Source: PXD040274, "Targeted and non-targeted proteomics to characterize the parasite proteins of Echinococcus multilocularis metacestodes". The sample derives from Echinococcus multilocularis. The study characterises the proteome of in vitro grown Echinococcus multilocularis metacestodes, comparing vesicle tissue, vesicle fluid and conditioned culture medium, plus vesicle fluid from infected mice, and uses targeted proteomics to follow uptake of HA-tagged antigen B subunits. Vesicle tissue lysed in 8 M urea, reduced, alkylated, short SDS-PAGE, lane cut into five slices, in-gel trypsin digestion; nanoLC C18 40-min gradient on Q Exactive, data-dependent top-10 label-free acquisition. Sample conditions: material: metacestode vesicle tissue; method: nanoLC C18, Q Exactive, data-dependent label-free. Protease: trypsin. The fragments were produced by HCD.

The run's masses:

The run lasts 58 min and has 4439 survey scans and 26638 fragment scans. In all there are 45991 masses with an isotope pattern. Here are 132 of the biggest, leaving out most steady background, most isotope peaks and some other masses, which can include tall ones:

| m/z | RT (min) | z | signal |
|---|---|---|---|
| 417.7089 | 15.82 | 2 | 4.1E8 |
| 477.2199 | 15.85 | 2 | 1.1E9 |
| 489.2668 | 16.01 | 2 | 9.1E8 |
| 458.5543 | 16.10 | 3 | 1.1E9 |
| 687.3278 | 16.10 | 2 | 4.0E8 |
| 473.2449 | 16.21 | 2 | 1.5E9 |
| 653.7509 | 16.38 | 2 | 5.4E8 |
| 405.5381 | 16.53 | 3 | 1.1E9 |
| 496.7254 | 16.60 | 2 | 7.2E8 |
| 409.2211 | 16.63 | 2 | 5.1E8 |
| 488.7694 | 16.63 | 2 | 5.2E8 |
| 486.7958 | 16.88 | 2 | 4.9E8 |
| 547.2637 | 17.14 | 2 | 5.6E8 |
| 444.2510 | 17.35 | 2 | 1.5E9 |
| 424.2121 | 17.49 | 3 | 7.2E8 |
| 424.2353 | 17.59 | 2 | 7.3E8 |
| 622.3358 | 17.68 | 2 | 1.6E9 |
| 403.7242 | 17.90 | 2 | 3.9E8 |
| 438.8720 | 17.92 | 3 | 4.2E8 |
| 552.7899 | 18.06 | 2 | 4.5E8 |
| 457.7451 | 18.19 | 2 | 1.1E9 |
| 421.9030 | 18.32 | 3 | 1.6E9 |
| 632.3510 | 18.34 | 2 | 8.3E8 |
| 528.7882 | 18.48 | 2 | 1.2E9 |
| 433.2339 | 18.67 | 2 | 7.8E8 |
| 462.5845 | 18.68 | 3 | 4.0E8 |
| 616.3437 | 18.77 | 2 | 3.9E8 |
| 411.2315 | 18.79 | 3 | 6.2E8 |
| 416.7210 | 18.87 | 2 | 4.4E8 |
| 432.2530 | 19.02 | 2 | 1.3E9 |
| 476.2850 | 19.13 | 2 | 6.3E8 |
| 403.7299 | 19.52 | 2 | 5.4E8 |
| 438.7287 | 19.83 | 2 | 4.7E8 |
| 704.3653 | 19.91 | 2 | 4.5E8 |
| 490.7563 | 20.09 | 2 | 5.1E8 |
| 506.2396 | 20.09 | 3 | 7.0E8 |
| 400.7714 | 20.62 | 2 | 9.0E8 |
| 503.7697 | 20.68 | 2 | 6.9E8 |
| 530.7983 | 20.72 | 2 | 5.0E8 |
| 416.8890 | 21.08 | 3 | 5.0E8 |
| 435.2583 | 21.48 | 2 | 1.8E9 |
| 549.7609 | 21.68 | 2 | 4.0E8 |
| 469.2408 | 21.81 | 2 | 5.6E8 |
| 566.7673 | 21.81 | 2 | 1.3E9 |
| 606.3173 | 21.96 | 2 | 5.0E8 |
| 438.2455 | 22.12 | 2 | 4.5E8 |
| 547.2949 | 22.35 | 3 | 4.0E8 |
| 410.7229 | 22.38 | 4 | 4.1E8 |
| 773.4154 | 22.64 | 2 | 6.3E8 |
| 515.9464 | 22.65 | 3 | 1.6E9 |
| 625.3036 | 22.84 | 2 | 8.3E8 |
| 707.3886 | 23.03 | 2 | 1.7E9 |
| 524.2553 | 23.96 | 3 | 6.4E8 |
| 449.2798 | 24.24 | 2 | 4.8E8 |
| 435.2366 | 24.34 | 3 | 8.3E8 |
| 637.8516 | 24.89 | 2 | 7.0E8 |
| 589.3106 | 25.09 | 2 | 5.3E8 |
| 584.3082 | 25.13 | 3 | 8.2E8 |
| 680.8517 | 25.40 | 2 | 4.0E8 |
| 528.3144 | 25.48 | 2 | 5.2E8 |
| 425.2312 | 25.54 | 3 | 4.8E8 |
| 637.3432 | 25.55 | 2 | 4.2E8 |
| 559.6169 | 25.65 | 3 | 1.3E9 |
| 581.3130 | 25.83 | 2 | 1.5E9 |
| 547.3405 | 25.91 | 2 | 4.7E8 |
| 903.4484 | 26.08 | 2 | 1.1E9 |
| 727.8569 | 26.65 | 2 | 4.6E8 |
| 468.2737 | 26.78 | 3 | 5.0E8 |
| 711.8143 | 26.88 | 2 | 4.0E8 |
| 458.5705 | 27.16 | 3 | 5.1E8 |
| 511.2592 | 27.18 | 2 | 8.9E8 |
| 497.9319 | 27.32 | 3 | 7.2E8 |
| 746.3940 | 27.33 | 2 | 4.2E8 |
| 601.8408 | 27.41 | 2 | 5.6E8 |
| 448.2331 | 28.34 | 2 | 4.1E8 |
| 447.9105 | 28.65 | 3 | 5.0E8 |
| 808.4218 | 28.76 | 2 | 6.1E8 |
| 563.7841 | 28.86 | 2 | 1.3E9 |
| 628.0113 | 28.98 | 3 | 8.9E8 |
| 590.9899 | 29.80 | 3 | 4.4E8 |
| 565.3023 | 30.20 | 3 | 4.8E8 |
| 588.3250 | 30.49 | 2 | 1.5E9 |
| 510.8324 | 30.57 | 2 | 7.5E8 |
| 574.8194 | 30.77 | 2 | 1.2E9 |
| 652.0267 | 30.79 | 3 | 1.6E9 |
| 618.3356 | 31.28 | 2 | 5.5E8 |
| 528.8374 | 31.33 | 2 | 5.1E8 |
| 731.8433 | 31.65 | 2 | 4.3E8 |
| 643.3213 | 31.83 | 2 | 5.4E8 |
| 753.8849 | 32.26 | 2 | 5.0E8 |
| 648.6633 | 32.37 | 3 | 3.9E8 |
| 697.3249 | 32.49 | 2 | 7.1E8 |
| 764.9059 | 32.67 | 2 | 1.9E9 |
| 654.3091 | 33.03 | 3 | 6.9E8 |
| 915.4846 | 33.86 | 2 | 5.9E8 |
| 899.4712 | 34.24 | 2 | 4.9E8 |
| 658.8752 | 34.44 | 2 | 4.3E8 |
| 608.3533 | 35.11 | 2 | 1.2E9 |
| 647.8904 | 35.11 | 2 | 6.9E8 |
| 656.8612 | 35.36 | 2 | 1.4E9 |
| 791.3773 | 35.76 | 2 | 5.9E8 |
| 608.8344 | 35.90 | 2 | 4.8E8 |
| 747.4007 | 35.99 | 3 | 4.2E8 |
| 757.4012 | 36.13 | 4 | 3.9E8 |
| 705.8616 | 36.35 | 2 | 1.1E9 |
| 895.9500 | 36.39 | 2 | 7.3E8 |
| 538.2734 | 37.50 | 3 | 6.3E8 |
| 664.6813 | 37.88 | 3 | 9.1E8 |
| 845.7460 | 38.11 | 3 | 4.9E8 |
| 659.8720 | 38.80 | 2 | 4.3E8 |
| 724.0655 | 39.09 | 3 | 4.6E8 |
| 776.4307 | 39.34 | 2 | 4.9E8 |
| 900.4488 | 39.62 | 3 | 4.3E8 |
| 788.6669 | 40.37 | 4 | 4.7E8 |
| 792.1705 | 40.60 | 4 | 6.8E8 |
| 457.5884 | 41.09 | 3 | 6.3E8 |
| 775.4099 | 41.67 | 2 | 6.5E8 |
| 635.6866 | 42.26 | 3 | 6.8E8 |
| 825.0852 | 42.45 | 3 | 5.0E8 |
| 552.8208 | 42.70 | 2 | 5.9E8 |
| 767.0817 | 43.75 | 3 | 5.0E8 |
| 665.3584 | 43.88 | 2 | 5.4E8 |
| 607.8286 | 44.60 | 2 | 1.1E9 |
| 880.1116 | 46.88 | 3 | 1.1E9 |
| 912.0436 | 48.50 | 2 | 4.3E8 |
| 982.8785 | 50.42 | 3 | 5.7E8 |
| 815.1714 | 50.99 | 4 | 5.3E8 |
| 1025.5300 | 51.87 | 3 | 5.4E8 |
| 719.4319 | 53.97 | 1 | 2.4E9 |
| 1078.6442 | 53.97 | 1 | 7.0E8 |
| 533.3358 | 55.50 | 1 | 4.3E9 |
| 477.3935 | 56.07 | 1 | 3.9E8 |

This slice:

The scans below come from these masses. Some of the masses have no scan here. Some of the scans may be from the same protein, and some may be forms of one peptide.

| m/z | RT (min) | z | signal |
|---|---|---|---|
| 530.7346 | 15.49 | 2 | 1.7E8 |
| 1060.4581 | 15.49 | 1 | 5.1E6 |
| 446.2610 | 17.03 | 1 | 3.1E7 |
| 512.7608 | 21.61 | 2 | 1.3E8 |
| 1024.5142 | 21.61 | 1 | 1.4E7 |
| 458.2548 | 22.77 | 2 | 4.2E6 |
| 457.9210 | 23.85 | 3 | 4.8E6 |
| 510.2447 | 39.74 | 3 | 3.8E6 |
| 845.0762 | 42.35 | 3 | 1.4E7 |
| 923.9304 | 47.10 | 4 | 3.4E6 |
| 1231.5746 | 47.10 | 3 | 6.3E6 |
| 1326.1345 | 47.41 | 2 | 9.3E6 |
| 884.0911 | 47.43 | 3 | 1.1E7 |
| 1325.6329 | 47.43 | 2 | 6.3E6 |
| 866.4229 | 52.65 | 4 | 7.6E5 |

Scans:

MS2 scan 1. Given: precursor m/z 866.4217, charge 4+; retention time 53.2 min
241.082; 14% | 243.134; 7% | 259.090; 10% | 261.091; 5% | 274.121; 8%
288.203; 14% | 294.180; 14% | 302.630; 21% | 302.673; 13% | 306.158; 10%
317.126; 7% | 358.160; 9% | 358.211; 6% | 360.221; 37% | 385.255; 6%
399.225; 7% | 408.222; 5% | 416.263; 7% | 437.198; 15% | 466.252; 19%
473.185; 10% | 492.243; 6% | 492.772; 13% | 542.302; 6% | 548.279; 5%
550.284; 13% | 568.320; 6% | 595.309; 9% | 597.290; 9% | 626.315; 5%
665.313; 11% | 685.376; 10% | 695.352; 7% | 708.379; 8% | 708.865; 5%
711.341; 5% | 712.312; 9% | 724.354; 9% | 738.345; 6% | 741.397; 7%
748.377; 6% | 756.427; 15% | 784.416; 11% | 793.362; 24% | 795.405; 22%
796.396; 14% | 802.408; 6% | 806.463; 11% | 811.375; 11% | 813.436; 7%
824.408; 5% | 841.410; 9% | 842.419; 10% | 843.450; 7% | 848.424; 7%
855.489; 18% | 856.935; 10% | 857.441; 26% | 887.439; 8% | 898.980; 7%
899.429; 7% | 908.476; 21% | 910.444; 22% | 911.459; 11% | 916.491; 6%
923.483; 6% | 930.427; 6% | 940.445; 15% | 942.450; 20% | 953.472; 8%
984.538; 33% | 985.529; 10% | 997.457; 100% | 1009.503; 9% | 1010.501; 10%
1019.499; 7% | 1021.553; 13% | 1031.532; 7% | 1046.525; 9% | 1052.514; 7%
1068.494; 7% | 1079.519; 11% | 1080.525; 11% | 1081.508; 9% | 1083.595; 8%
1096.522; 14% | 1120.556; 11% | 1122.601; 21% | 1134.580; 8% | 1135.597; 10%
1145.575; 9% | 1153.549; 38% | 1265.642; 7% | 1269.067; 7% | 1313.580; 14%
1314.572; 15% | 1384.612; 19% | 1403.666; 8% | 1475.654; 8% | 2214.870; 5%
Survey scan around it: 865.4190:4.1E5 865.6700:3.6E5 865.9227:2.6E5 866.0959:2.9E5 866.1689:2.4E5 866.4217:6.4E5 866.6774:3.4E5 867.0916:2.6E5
Peptide call: none found

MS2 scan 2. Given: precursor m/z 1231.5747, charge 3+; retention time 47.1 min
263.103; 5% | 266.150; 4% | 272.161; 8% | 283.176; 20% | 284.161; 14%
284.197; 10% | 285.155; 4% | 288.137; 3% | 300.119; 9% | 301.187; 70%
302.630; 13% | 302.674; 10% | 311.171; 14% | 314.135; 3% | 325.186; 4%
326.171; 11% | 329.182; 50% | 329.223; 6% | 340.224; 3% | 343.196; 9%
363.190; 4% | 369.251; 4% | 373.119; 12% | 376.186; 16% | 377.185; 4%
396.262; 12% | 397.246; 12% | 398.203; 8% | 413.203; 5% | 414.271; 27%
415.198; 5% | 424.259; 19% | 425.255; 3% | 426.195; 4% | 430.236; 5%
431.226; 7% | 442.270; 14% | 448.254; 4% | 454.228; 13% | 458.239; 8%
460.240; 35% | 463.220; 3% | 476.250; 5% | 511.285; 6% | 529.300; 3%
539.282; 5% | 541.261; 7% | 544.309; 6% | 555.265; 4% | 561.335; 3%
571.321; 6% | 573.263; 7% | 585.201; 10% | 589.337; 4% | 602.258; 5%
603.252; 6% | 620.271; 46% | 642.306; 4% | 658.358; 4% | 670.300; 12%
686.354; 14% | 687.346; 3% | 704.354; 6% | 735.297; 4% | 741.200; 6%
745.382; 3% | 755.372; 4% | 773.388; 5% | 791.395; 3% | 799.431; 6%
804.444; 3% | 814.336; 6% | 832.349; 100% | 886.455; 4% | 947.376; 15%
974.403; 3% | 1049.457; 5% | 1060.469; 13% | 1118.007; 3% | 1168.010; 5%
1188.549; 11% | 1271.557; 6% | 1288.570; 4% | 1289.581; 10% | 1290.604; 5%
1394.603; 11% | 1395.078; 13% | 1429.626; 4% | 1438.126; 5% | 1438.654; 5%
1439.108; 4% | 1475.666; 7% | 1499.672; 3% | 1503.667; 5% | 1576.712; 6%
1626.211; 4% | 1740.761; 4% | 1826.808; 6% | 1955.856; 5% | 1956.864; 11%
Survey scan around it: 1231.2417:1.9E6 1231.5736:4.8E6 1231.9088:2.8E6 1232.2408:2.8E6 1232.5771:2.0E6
Peptide call: GTGLIFDLSPDLQTDYESYTWTKLDPDC[Carbamidomethyl]PDTK via the M+1 peak
Chance of being right: 0.99
What each peak is:
m/z 832.349: y7
m/z 301.187: a4
m/z 329.182: b4
m/z 620.271: y5
m/z 460.240: y4
m/z 414.271: a5
m/z 424.259: b5-H2O
m/z 376.186: int IFD
m/z 947.376: y8
m/z 686.354: b7-H2O
m/z 311.171: b4-H2O
m/z 442.270: b5
m/z 1060.469: y9
m/z 454.228: int PDLQ
m/z 373.119: int PDC[Carbamidomethyl]
m/z 670.300: int PDLQTD
m/z 326.171: int PDL
m/z 1956.864: y16 isotope
m/z 1394.603: y23^2+
m/z 1188.549: y10
m/z 284.197: int GLI
m/z 585.201: int PDC[Carbamidomethyl]PD
m/z 1289.581: y11
m/z 300.119: int SPD
m/z 343.196: int LQT
m/z 272.161: int TGL
m/z 1475.666: y12
m/z 1576.712: y13
m/z 1826.808: y15
m/z 603.252: y5-NH3
m/z 799.431: b8-H2O
m/z 704.354: b7
m/z 814.336: y7-H2O
m/z 571.321: b6-H2O
m/z 413.203: int DLSP
m/z 1168.010: y19^2+
m/z 263.103: int FD
m/z 602.258: y5-H2O
m/z 1438.126: y24^2+
m/z 1955.856: y16
m/z 589.337: b6
m/z 735.297: y6
m/z 886.455: b9-H2O
m/z 1288.570: y21^2+
m/z 325.186: int LQT-H2O
m/z 363.190: y3
m/z 1429.626: y24-NH3^2+
m/z 561.335: a6
m/z 463.220: int FDLS
m/z 288.137: int TW
m/z 314.135: int PDT

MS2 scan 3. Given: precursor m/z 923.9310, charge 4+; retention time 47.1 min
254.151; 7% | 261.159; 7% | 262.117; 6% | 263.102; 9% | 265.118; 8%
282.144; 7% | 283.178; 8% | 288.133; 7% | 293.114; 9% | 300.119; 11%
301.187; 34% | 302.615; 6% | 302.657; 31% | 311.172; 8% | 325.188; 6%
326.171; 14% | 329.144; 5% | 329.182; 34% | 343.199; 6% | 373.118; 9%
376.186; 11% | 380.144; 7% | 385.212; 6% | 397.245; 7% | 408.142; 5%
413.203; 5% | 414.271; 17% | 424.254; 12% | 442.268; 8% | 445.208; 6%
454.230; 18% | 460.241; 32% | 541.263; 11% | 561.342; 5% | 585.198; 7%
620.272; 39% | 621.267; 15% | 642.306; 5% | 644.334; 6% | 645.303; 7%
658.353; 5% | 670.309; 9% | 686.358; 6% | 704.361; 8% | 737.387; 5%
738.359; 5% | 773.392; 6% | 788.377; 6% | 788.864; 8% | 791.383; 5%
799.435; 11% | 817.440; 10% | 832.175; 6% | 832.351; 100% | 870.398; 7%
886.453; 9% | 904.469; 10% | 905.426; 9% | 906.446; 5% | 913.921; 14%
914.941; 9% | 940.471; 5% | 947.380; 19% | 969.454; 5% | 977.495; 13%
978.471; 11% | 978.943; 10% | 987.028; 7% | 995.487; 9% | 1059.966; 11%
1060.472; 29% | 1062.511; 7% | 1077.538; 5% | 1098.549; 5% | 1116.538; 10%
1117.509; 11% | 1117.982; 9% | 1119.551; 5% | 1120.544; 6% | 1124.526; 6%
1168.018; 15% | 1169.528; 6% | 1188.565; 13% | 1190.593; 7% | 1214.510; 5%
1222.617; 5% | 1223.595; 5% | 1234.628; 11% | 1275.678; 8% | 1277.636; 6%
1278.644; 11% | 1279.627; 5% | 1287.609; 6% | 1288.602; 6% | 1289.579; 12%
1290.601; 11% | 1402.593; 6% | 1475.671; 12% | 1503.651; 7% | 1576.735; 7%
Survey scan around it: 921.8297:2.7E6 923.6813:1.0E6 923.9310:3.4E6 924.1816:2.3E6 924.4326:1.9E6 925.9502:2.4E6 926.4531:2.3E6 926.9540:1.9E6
Peptide call: GTGLIFDLSPDLQTDYESYTWTKLDPDC[Carbamidomethyl]PDTK via the M+1 peak
Chance of being right: 0.98
What each peak is:
m/z 832.351: y7
m/z 620.272: y5
m/z 301.187: a4
m/z 329.182: b4
m/z 460.241: y4
m/z 1060.472: y9
m/z 947.380: y8
m/z 454.230: int PDLQ
m/z 414.271: a5
m/z 1168.018: y19^2+
m/z 326.171: int PDL
m/z 913.921: y15^2+
m/z 1188.565: y10
m/z 424.254: b5-H2O
m/z 1289.579: y11
m/z 1475.671: y12
m/z 376.186: int IFD
m/z 1059.966: y17^2+
m/z 799.435: b8-H2O
m/z 300.119: int SPD
m/z 1116.538: b11
m/z 904.469: b9
m/z 817.440: b8
m/z 886.453: b9-H2O
m/z 263.102: int FD
m/z 670.309: int PDLQTD
m/z 373.118: int PDC[Carbamidomethyl]
m/z 293.114: int YE
m/z 442.268: b5
m/z 311.172: b4-H2O
m/z 788.864: y13^2+
m/z 704.361: b7
m/z 265.118: int YT
m/z 585.198: int PDC[Carbamidomethyl]PD
m/z 288.133: int TW
m/z 870.398: y14^2+
m/z 261.159: int IF
m/z 645.303: y11^2+
m/z 1576.735: y13
m/z 380.144: int TDY
m/z 325.188: int LQT-H2O
m/z 343.199: int LQT
m/z 1288.602: y21^2+
m/z 686.358: b7-H2O
m/z 413.203: int DLSP
m/z 1098.549: b11-H2O
m/z 738.359: y12^2+
m/z 408.142: int DYE

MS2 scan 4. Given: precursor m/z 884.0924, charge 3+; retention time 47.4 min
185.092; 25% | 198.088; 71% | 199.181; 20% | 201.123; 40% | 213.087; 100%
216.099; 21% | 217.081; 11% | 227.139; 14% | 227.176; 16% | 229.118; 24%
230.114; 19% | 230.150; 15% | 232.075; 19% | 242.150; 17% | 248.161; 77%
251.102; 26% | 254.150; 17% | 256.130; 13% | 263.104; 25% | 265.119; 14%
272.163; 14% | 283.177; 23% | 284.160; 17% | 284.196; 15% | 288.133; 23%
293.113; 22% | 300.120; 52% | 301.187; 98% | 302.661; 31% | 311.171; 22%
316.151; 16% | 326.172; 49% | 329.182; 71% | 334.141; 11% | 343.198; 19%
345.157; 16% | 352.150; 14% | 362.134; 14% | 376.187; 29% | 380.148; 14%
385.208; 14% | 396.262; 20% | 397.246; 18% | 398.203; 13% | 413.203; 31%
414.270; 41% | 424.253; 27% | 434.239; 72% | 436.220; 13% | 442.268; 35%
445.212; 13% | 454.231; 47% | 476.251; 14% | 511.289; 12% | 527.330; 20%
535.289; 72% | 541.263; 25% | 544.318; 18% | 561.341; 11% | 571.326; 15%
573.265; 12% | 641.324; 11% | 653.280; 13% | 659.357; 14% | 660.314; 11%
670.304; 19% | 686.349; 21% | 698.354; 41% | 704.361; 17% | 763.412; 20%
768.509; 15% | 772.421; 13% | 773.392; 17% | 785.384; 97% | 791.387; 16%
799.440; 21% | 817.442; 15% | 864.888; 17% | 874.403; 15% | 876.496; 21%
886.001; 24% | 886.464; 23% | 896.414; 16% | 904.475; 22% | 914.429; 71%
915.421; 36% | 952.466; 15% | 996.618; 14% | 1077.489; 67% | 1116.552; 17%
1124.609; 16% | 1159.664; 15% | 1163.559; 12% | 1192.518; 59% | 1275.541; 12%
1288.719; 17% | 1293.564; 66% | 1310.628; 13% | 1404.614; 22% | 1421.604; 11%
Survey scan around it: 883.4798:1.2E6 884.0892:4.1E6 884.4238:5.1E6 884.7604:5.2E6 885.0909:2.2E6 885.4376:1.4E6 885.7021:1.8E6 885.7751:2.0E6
Peptide call: GTGLIFDLSPDLQTDYESYTWTK
Chance of being right: 0.99
What each peak is:
m/z 213.087: int PD
m/z 301.187: a4
m/z 785.384: y6
m/z 248.161: y2
m/z 535.289: y4
m/z 434.239: y3
m/z 329.182: b4
m/z 198.088: b3-H2O
m/z 914.429: y7
m/z 1077.489: y8
m/z 1293.564: y10
m/z 1192.518: y9
m/z 300.120: int SPD
m/z 326.172: int PDL
m/z 454.231: int PDLQ
m/z 698.354: y5
m/z 414.270: a5
m/z 201.123: int LS
m/z 442.268: b5
m/z 413.203: int DLSP
m/z 376.187: int IFD
m/z 424.253: b5-H2O
m/z 251.102: int SY
m/z 185.092: int SP
m/z 263.104: int FD
m/z 229.118: int DL
m/z 288.133: int TW
m/z 886.464: b9-H2O
m/z 904.475: b9
m/z 293.113: int YE
m/z 1404.614: y11-NH3
m/z 311.171: b4-H2O
m/z 799.440: b8-H2O
m/z 686.349: b7-H2O
m/z 216.099: b3
m/z 199.181: int LI-CO
m/z 670.304: int PDLQTD
m/z 343.198: int LQT
m/z 230.114: int QT
m/z 864.888: y14-H2O^2+
m/z 254.150: int TGL-H2O
m/z 704.361: b7
m/z 1116.552: b11
m/z 242.150: int LQ
m/z 896.414: y7-H2O
m/z 227.176: int LI
m/z 316.151: int DLS
m/z 284.196: int GLI
m/z 817.442: b8
m/z 230.150: y2-H2O
m/z 571.326: b6-H2O
m/z 265.119: int YT
m/z 272.163: int TGL
m/z 352.150: int SYT
m/z 380.148: int TDY
m/z 362.134: int TDY-H2O
m/z 1275.541: y10-H2O
m/z 1421.604: y11
m/z 334.141: int SYT-H2O
m/z 217.081: int TD

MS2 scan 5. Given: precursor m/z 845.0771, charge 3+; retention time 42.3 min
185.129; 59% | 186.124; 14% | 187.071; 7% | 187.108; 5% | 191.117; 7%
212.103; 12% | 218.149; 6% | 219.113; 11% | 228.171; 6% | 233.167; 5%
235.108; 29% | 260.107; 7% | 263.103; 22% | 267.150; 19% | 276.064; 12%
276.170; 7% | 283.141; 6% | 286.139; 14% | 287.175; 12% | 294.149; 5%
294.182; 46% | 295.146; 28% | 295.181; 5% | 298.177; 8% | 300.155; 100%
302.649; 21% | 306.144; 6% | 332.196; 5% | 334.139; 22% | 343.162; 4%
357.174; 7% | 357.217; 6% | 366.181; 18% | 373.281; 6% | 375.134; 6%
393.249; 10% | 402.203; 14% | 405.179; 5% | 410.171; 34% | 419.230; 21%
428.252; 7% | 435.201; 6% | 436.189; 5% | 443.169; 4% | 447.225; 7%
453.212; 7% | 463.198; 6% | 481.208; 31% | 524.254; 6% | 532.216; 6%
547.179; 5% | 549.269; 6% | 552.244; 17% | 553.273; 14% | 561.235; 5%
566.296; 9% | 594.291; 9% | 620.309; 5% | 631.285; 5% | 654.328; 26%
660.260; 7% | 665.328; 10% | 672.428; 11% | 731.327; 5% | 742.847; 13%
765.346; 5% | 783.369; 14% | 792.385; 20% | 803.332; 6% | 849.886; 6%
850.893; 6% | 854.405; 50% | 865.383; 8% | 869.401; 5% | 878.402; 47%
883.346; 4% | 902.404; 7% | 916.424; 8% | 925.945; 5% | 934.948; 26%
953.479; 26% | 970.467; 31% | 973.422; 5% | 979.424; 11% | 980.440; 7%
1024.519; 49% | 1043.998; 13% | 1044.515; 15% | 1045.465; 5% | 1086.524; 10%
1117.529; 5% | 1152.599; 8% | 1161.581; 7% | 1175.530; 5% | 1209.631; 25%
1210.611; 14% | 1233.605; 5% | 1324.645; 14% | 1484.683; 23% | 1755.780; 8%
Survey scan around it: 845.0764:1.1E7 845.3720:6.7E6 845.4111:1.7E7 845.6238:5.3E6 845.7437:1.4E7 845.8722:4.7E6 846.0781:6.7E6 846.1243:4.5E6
Peptide call: IADFFALGDVC[Carbamidomethyl]DGKAVAETC[Carbamidomethyl]VFK
Chance of being right: 0.99
What each peak is:
m/z 300.155: b3
m/z 185.129: b2
m/z 854.405: y7
m/z 1024.519: y9
m/z 878.402: y16^2+
m/z 294.182: y2
m/z 410.171: int DFF
m/z 970.467: y18^2+
m/z 481.208: int ADFF
m/z 235.108: int DF-CO
m/z 295.146: int FF
m/z 654.328: y5
m/z 934.948: y17^2+
m/z 953.479: y8
m/z 1209.631: y11
m/z 1484.683: y13
m/z 334.139: int ADF
m/z 263.103: int DF
m/z 419.230: a4
m/z 792.385: y14^2+
m/z 267.150: int FF-CO
m/z 366.181: int FFA
m/z 286.139: int LGD
m/z 186.124: int GK
m/z 1324.645: y12
m/z 553.273: y4
m/z 783.369: y6
m/z 1043.998: y19^2+
m/z 742.847: y13^2+
m/z 276.064: int C[Carbamidomethyl]D
m/z 219.113: int FA
m/z 665.328: b6
m/z 393.249: y3
m/z 566.296: a5
m/z 594.291: b5
m/z 1755.780: y16
m/z 1152.599: y10
m/z 191.117: int FA-CO
m/z 276.170: y2-H2O
m/z 447.225: b4
m/z 260.107: int VC[Carbamidomethyl]
m/z 357.174: int ALGD
m/z 187.071: int AD
m/z 849.886: y15^2+
m/z 375.134: int DVC[Carbamidomethyl]
m/z 1117.529: y20^2+
m/z 332.196: int FAL
m/z 925.945: y17-H2O^2+
m/z 765.346: y6-H2O
m/z 869.401: y16-H2O^2+

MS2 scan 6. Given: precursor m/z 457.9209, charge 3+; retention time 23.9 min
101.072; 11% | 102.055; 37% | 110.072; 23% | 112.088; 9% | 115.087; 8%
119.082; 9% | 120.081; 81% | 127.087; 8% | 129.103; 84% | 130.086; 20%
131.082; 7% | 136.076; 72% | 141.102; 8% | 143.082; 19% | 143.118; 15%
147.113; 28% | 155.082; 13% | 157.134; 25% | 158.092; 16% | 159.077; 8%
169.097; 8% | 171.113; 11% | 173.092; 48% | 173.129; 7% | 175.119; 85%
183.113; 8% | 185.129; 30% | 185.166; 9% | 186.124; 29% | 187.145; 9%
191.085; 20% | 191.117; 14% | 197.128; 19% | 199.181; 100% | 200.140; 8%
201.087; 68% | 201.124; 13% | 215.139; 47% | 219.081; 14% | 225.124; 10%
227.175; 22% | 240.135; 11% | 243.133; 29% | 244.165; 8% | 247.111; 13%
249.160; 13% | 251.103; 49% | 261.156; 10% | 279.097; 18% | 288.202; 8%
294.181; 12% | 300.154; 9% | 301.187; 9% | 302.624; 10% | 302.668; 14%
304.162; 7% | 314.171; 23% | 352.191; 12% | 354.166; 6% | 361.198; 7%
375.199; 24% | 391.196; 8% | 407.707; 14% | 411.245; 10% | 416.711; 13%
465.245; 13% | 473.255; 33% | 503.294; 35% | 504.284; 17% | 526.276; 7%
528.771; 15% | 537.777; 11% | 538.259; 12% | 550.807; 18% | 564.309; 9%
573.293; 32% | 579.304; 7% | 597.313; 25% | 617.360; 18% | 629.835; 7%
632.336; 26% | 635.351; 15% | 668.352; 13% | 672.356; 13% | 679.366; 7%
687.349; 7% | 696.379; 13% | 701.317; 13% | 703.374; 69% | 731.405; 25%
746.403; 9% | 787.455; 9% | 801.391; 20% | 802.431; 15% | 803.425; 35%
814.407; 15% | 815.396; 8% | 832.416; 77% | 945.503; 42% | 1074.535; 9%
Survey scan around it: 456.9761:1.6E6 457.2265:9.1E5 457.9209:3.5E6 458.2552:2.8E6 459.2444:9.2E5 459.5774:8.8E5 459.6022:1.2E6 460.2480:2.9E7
Peptide call: LLAEIEAEKAER
Chance of being right: 0.99
What each peak is:
m/z 199.181: a2
m/z 175.119: y1
m/z 832.416: y7
m/z 703.374: y6
m/z 945.503: y8
m/z 102.055: imm(E)
m/z 503.294: y4
m/z 473.255: y8^2+
m/z 573.293: y10^2+
m/z 632.336: y5
m/z 375.199: y3
m/z 314.171: int LAE
m/z 227.175: b2
m/z 158.092: y1-NH3
m/z 528.771: y9-H2O^2+
m/z 814.407: y7-H2O
m/z 407.707: y7-H2O^2+
m/z 416.711: y7^2+
m/z 352.191: y6^2+
m/z 537.777: y9^2+
m/z 1074.535: y9
m/z 112.088: imm(R-NH3)
m/z 815.396: y7-NH3
m/z 304.162: y2
m/z 629.835: y11^2+

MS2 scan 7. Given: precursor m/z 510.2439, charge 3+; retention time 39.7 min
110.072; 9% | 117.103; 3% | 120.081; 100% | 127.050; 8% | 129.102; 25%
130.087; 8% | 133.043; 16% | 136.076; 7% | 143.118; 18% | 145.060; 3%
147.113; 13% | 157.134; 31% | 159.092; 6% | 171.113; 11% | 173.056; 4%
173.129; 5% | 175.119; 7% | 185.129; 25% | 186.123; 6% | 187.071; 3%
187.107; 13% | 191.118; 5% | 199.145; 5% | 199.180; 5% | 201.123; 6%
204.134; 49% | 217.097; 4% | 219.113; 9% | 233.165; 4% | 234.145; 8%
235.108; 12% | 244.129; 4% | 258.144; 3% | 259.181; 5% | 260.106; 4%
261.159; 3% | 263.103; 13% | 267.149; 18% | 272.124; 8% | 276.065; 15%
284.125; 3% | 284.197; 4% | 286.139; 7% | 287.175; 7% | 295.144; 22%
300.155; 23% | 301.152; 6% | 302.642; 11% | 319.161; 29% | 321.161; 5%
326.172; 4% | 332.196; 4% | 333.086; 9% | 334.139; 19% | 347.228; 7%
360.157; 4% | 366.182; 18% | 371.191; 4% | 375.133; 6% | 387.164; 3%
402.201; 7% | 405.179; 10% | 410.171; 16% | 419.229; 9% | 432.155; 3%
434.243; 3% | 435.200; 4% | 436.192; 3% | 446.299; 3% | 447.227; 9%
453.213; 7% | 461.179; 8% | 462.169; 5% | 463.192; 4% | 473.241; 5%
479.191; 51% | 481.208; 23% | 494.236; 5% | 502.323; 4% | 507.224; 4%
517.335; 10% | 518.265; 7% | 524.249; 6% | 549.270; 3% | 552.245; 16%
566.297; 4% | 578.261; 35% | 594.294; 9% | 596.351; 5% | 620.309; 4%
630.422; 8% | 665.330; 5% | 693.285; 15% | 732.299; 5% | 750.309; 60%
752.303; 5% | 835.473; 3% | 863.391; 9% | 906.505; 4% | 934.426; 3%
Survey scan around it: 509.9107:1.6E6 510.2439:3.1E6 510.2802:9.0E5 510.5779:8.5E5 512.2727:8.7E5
Peptide call: IADFFALGDVC[Carbamidomethyl]DGK via the M+1 peak
Chance of being right: 0.99
What each peak is:
m/z 120.081: imm(F)
m/z 750.309: y7
m/z 479.191: y4
m/z 204.134: y2
m/z 578.261: y5
m/z 157.134: a2
m/z 319.161: y3
m/z 185.129: b2
m/z 129.102: y1-H2O
m/z 481.208: int ADFF
m/z 300.155: b3
m/z 295.144: int FF
m/z 334.139: int ADF
m/z 366.182: int FFA
m/z 143.118: int LG-CO
m/z 267.149: int FF-CO
m/z 410.171: int DFF
m/z 133.043: imm(C(cam))
m/z 276.065: int C[Carbamidomethyl]D
m/z 693.285: y6
m/z 263.103: int DF
m/z 187.107: y2-NH3
m/z 147.113: y1
m/z 235.108: int DF-CO
m/z 171.113: int LG
m/z 594.294: b5
m/z 447.227: b4
m/z 863.391: y8
m/z 219.113: int FA
m/z 419.229: a4
m/z 333.086: int C[Carbamidomethyl]DG
m/z 461.179: y4-H2O
m/z 130.087: y1-NH3
m/z 272.124: int GDV
m/z 286.139: int LGD
m/z 186.123: y2-H2O
m/z 301.152: y3-H2O
m/z 375.133: int DVC[Carbamidomethyl]
m/z 191.118: int FA-CO
m/z 462.169: y4-NH3
m/z 665.330: b6
m/z 732.299: y7-H2O
m/z 173.056: int GD
m/z 566.297: a5
m/z 260.106: int VC[Carbamidomethyl]
m/z 332.196: int FAL
m/z 145.060: int GD-CO
m/z 934.426: y9
m/z 432.155: int GDVC[Carbamidomethyl]
m/z 187.071: int AD

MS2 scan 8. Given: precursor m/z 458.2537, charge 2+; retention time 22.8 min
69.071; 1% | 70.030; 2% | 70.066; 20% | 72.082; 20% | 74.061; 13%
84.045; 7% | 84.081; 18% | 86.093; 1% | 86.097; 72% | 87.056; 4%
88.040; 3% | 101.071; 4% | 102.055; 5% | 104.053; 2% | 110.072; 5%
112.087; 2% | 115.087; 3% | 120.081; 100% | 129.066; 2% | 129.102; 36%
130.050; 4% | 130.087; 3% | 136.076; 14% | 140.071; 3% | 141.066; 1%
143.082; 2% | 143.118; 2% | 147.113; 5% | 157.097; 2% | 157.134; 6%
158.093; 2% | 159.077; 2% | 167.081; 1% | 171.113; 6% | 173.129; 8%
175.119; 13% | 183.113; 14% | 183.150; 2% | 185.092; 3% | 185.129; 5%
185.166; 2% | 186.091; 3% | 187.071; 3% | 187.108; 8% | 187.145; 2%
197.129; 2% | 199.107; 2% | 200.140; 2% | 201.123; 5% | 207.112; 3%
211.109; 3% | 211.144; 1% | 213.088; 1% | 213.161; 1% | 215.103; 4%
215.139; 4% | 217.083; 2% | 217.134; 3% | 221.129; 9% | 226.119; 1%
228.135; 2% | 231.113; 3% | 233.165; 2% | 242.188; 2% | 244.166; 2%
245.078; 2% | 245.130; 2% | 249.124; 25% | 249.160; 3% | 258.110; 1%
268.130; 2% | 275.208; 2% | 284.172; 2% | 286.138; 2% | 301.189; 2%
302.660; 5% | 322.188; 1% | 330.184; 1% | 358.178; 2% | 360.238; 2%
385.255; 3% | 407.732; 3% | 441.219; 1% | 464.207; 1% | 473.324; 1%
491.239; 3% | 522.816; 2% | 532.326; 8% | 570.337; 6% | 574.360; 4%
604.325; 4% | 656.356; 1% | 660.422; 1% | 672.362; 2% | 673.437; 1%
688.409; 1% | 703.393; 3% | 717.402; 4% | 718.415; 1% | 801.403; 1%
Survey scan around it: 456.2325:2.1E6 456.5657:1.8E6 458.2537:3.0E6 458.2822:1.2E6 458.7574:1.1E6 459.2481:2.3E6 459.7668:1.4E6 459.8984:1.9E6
Peptide call: TPFGQPLR
Chance of being right: 0.90
What each peak is:
m/z 120.081: imm(F)
m/z 86.097: imm(L/I)
m/z 70.066: imm(P)
m/z 74.061: a1
m/z 175.119: y1
m/z 84.045: imm(Q-NH3)
m/z 570.337: y5
m/z 171.113: a2
m/z 717.402: y6
m/z 101.071: imm(Q)
m/z 217.134: int PF-CO
m/z 385.255: y3
m/z 407.732: y7^2+
m/z 199.107: b2
m/z 158.093: y1-NH3
m/z 183.150: int PL-CO
m/z 245.130: int PF
m/z 112.087: imm(R-NH3)
m/z 211.144: int PL
m/z 226.119: int QP

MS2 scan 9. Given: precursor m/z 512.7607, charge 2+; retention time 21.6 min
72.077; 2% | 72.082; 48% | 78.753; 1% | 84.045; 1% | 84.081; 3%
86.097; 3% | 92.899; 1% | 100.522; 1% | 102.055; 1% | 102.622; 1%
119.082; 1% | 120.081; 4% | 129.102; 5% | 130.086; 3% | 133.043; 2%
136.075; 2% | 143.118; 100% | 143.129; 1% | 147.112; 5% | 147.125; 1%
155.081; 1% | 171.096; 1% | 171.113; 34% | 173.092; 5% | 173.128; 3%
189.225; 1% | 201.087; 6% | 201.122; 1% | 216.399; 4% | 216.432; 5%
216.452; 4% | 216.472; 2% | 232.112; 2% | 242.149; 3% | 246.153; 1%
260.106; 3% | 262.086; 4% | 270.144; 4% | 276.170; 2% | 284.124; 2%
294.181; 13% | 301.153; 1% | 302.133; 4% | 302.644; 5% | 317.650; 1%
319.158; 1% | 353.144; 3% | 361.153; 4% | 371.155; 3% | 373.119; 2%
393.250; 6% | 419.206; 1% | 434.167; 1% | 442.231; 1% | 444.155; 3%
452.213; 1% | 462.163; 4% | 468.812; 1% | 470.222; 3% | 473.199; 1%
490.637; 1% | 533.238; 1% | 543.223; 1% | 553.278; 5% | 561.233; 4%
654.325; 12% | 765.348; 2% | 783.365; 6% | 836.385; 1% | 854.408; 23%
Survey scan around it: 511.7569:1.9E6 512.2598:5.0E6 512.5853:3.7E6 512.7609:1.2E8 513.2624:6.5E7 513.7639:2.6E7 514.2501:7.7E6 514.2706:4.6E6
Against scan 5, the neutral mass is about 1508.70 Da lighter. Recurring here: that scan's y2, y3, y4, y5, y6 and y7.
Peptide call: AVAETC[Carbamidomethyl]VFK
Chance of being right: 0.99
What each peak is:
m/z 143.118: a2
m/z 72.082: imm(V)
m/z 171.113: b2
m/z 854.408: y7
m/z 294.181: y2
m/z 654.325: y5
m/z 201.087: int AE
m/z 393.250: y3
m/z 783.365: y6
m/z 173.092: int AE-CO
m/z 129.102: y1-H2O
m/z 553.278: y4
m/z 147.112: y1
m/z 120.081: imm(F)
m/z 361.153: int TC[Carbamidomethyl]V
m/z 462.163: int AETC[Carbamidomethyl]
m/z 302.133: int AET
m/z 262.086: int TC[Carbamidomethyl]
m/z 130.086: y1-NH3
m/z 260.106: int C[Carbamidomethyl]V
m/z 84.081: imm(K-NH3)
m/z 242.149: b3
m/z 276.170: y2-H2O
m/z 765.348: y6-H2O
m/z 133.043: imm(C(cam))
m/z 232.112: int C[Carbamidomethyl]V-CO
m/z 284.124: int AET-H2O
m/z 84.045: imm(E-H2O)
m/z 102.055: imm(E)
m/z 836.385: y7-H2O
m/z 319.158: y5-NH3^2+

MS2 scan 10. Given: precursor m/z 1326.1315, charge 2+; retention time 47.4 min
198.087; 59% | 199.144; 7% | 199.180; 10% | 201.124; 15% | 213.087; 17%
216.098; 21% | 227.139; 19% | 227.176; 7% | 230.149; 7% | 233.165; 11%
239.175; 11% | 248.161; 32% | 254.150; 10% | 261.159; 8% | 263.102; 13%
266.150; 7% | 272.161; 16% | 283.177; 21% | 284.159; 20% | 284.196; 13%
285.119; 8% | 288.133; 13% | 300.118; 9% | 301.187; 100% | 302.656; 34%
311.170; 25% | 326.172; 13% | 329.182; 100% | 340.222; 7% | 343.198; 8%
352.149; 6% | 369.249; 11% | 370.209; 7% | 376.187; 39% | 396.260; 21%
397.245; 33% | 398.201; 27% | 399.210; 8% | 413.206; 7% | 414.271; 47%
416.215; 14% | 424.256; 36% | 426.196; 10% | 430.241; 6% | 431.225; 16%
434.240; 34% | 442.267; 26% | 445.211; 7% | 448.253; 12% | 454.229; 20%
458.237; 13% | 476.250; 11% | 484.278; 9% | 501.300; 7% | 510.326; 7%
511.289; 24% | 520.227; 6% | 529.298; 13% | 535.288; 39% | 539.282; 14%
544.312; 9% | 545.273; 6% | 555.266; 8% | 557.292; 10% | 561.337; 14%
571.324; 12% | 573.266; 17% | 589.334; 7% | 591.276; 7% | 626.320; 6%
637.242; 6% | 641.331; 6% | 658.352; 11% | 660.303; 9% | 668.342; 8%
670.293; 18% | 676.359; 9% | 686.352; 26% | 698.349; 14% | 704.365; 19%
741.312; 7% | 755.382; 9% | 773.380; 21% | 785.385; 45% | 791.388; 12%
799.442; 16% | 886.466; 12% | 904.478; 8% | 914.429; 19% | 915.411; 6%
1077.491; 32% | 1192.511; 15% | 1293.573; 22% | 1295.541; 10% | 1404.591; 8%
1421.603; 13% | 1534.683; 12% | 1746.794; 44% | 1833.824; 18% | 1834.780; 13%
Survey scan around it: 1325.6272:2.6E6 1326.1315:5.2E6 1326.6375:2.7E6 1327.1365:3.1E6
Peptide call: GTGLIFDLSPDLQTDYESYTWTK via the M+1 peak
Chance of being right: 0.99
What each peak is:
m/z 301.187: a4
m/z 329.182: b4
m/z 198.087: b3-H2O
m/z 414.271: a5
m/z 785.385: y6
m/z 1746.794: y14
m/z 376.187: int IFD
m/z 535.288: y4
m/z 424.256: b5-H2O
m/z 434.240: y3
m/z 1077.491: y8
m/z 248.161: y2
m/z 686.352: b7-H2O
m/z 442.267: b5
m/z 311.170: b4-H2O
m/z 1293.573: y10
m/z 216.098: b3
m/z 454.229: int PDLQ
m/z 704.365: b7
m/z 914.429: y7
m/z 1833.824: y15
m/z 213.087: int PD
m/z 272.161: int TGL
m/z 799.442: b8-H2O
m/z 1192.511: y9
m/z 201.124: int LS
m/z 561.337: a6
m/z 698.349: y5
m/z 326.172: int PDL
m/z 1421.603: y11
m/z 284.196: int GLI
m/z 288.133: int TW
m/z 263.102: int FD
m/z 1534.683: y12
m/z 886.466: b9-H2O
m/z 571.324: b6-H2O
m/z 233.165: int IF-CO
m/z 254.150: int TGL-H2O
m/z 199.180: int LI-CO
m/z 300.118: int SPD
m/z 261.159: int IF
m/z 904.478: b9
m/z 1404.591: y11-NH3
m/z 343.198: int LQT
m/z 227.176: int LI
m/z 589.334: b6
m/z 230.149: y2-H2O
m/z 413.206: int DLSP
m/z 352.149: int SYT

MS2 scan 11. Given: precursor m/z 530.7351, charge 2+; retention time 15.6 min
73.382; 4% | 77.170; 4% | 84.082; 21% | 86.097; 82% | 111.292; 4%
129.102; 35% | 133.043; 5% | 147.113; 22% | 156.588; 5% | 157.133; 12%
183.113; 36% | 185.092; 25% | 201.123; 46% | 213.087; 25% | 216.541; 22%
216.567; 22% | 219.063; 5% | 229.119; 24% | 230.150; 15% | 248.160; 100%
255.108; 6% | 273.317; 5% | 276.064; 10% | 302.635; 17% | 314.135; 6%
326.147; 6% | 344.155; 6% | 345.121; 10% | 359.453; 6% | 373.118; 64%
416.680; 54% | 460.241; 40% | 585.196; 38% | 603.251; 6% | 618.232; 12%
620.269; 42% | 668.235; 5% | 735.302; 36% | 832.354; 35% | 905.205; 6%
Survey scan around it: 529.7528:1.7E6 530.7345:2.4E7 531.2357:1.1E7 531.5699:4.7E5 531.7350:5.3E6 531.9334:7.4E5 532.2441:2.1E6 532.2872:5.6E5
Peptide call: LDPDC[Carbamidomethyl]PDTK
Chance of being right: 0.99
What each peak is:
m/z 248.160: y2
m/z 86.097: imm(L/I)
m/z 373.118: int PDC[Carbamidomethyl]
m/z 416.680: y7^2+
m/z 201.123: a2
m/z 620.269: y5
m/z 460.241: y4
m/z 585.196: int PDC[Carbamidomethyl]PD
m/z 735.302: y6
m/z 129.102: y1-H2O
m/z 832.354: y7
m/z 185.092: int DP-CO
m/z 213.087: int DP
m/z 229.119: b2
m/z 147.113: y1
m/z 84.082: imm(K-NH3)
m/z 230.150: y2-H2O
m/z 276.064: int DC[Carbamidomethyl]
m/z 314.135: int PDT
m/z 603.251: y5-NH3
m/z 133.043: imm(C(cam))

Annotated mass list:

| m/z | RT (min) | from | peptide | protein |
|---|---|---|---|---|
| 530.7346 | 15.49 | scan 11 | LDPDC[Carbamidomethyl]PDTK | Eukaryotic translation elongation factor 1 (A0A087VYS3) |
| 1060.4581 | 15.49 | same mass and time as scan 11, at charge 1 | LDPDC[Carbamidomethyl]PDTK | Eukaryotic translation elongation factor 1 (A0A087VYS3) |
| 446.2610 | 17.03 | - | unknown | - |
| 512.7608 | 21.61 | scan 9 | AVAETC[Carbamidomethyl]VFK | Eukaryotic translation elongation factor 1 (A0A087VYS3) |
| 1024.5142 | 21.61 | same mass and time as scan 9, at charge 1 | AVAETC[Carbamidomethyl]VFK | Eukaryotic translation elongation factor 1 (A0A087VYS3) |
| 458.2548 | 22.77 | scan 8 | TPFGQPLR | UBX domain containing protein 1 (A0A068YDU4) |
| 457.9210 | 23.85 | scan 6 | LLAEIEAEKAER | UBX domain containing protein 1 (A0A068YDU4) |
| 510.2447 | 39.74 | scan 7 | IADFFALGDVC[Carbamidomethyl]DGK via the M+1 peak | Eukaryotic translation elongation factor 1 (A0A087VYS3) |
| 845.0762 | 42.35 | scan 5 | IADFFALGDVC[Carbamidomethyl]DGKAVAETC[Carbamidomethyl]VFK | Eukaryotic translation elongation factor 1 (A0A087VYS3) |
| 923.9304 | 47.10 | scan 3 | GTGLIFDLSPDLQTDYESYTWTKLDPDC[Carbamidomethyl]PDTK via the M+1 peak | Eukaryotic translation elongation factor 1 (A0A087VYS3) |
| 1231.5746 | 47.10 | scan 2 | GTGLIFDLSPDLQTDYESYTWTKLDPDC[Carbamidomethyl]PDTK via the M+1 peak | Eukaryotic translation elongation factor 1 (A0A087VYS3) |
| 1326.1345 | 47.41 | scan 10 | GTGLIFDLSPDLQTDYESYTWTK via the M+1 peak | Eukaryotic translation elongation factor 1 (A0A087VYS3) |
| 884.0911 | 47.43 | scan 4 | GTGLIFDLSPDLQTDYESYTWTK | Eukaryotic translation elongation factor 1 (A0A087VYS3) |
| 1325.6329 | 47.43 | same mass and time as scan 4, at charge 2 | GTGLIFDLSPDLQTDYESYTWTK | Eukaryotic translation elongation factor 1 (A0A087VYS3) |
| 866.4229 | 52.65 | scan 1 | unknown | - |

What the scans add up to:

- Scans 2, 3, 4, 5, 7, 9, 10 and 11: 6 peptides of Eukaryotic translation elongation factor 1 (EmuJ_000113800, A0A087VYS3). These scans cover residues 364-395 and 398-420 of its 420 residues.
- Scans 6 and 8: 2 peptides of UBX domain containing protein 1 (EmuJ_000806500, A0A068YDU4). These scans cover residues 175-186 and 223-230 of its 306 residues.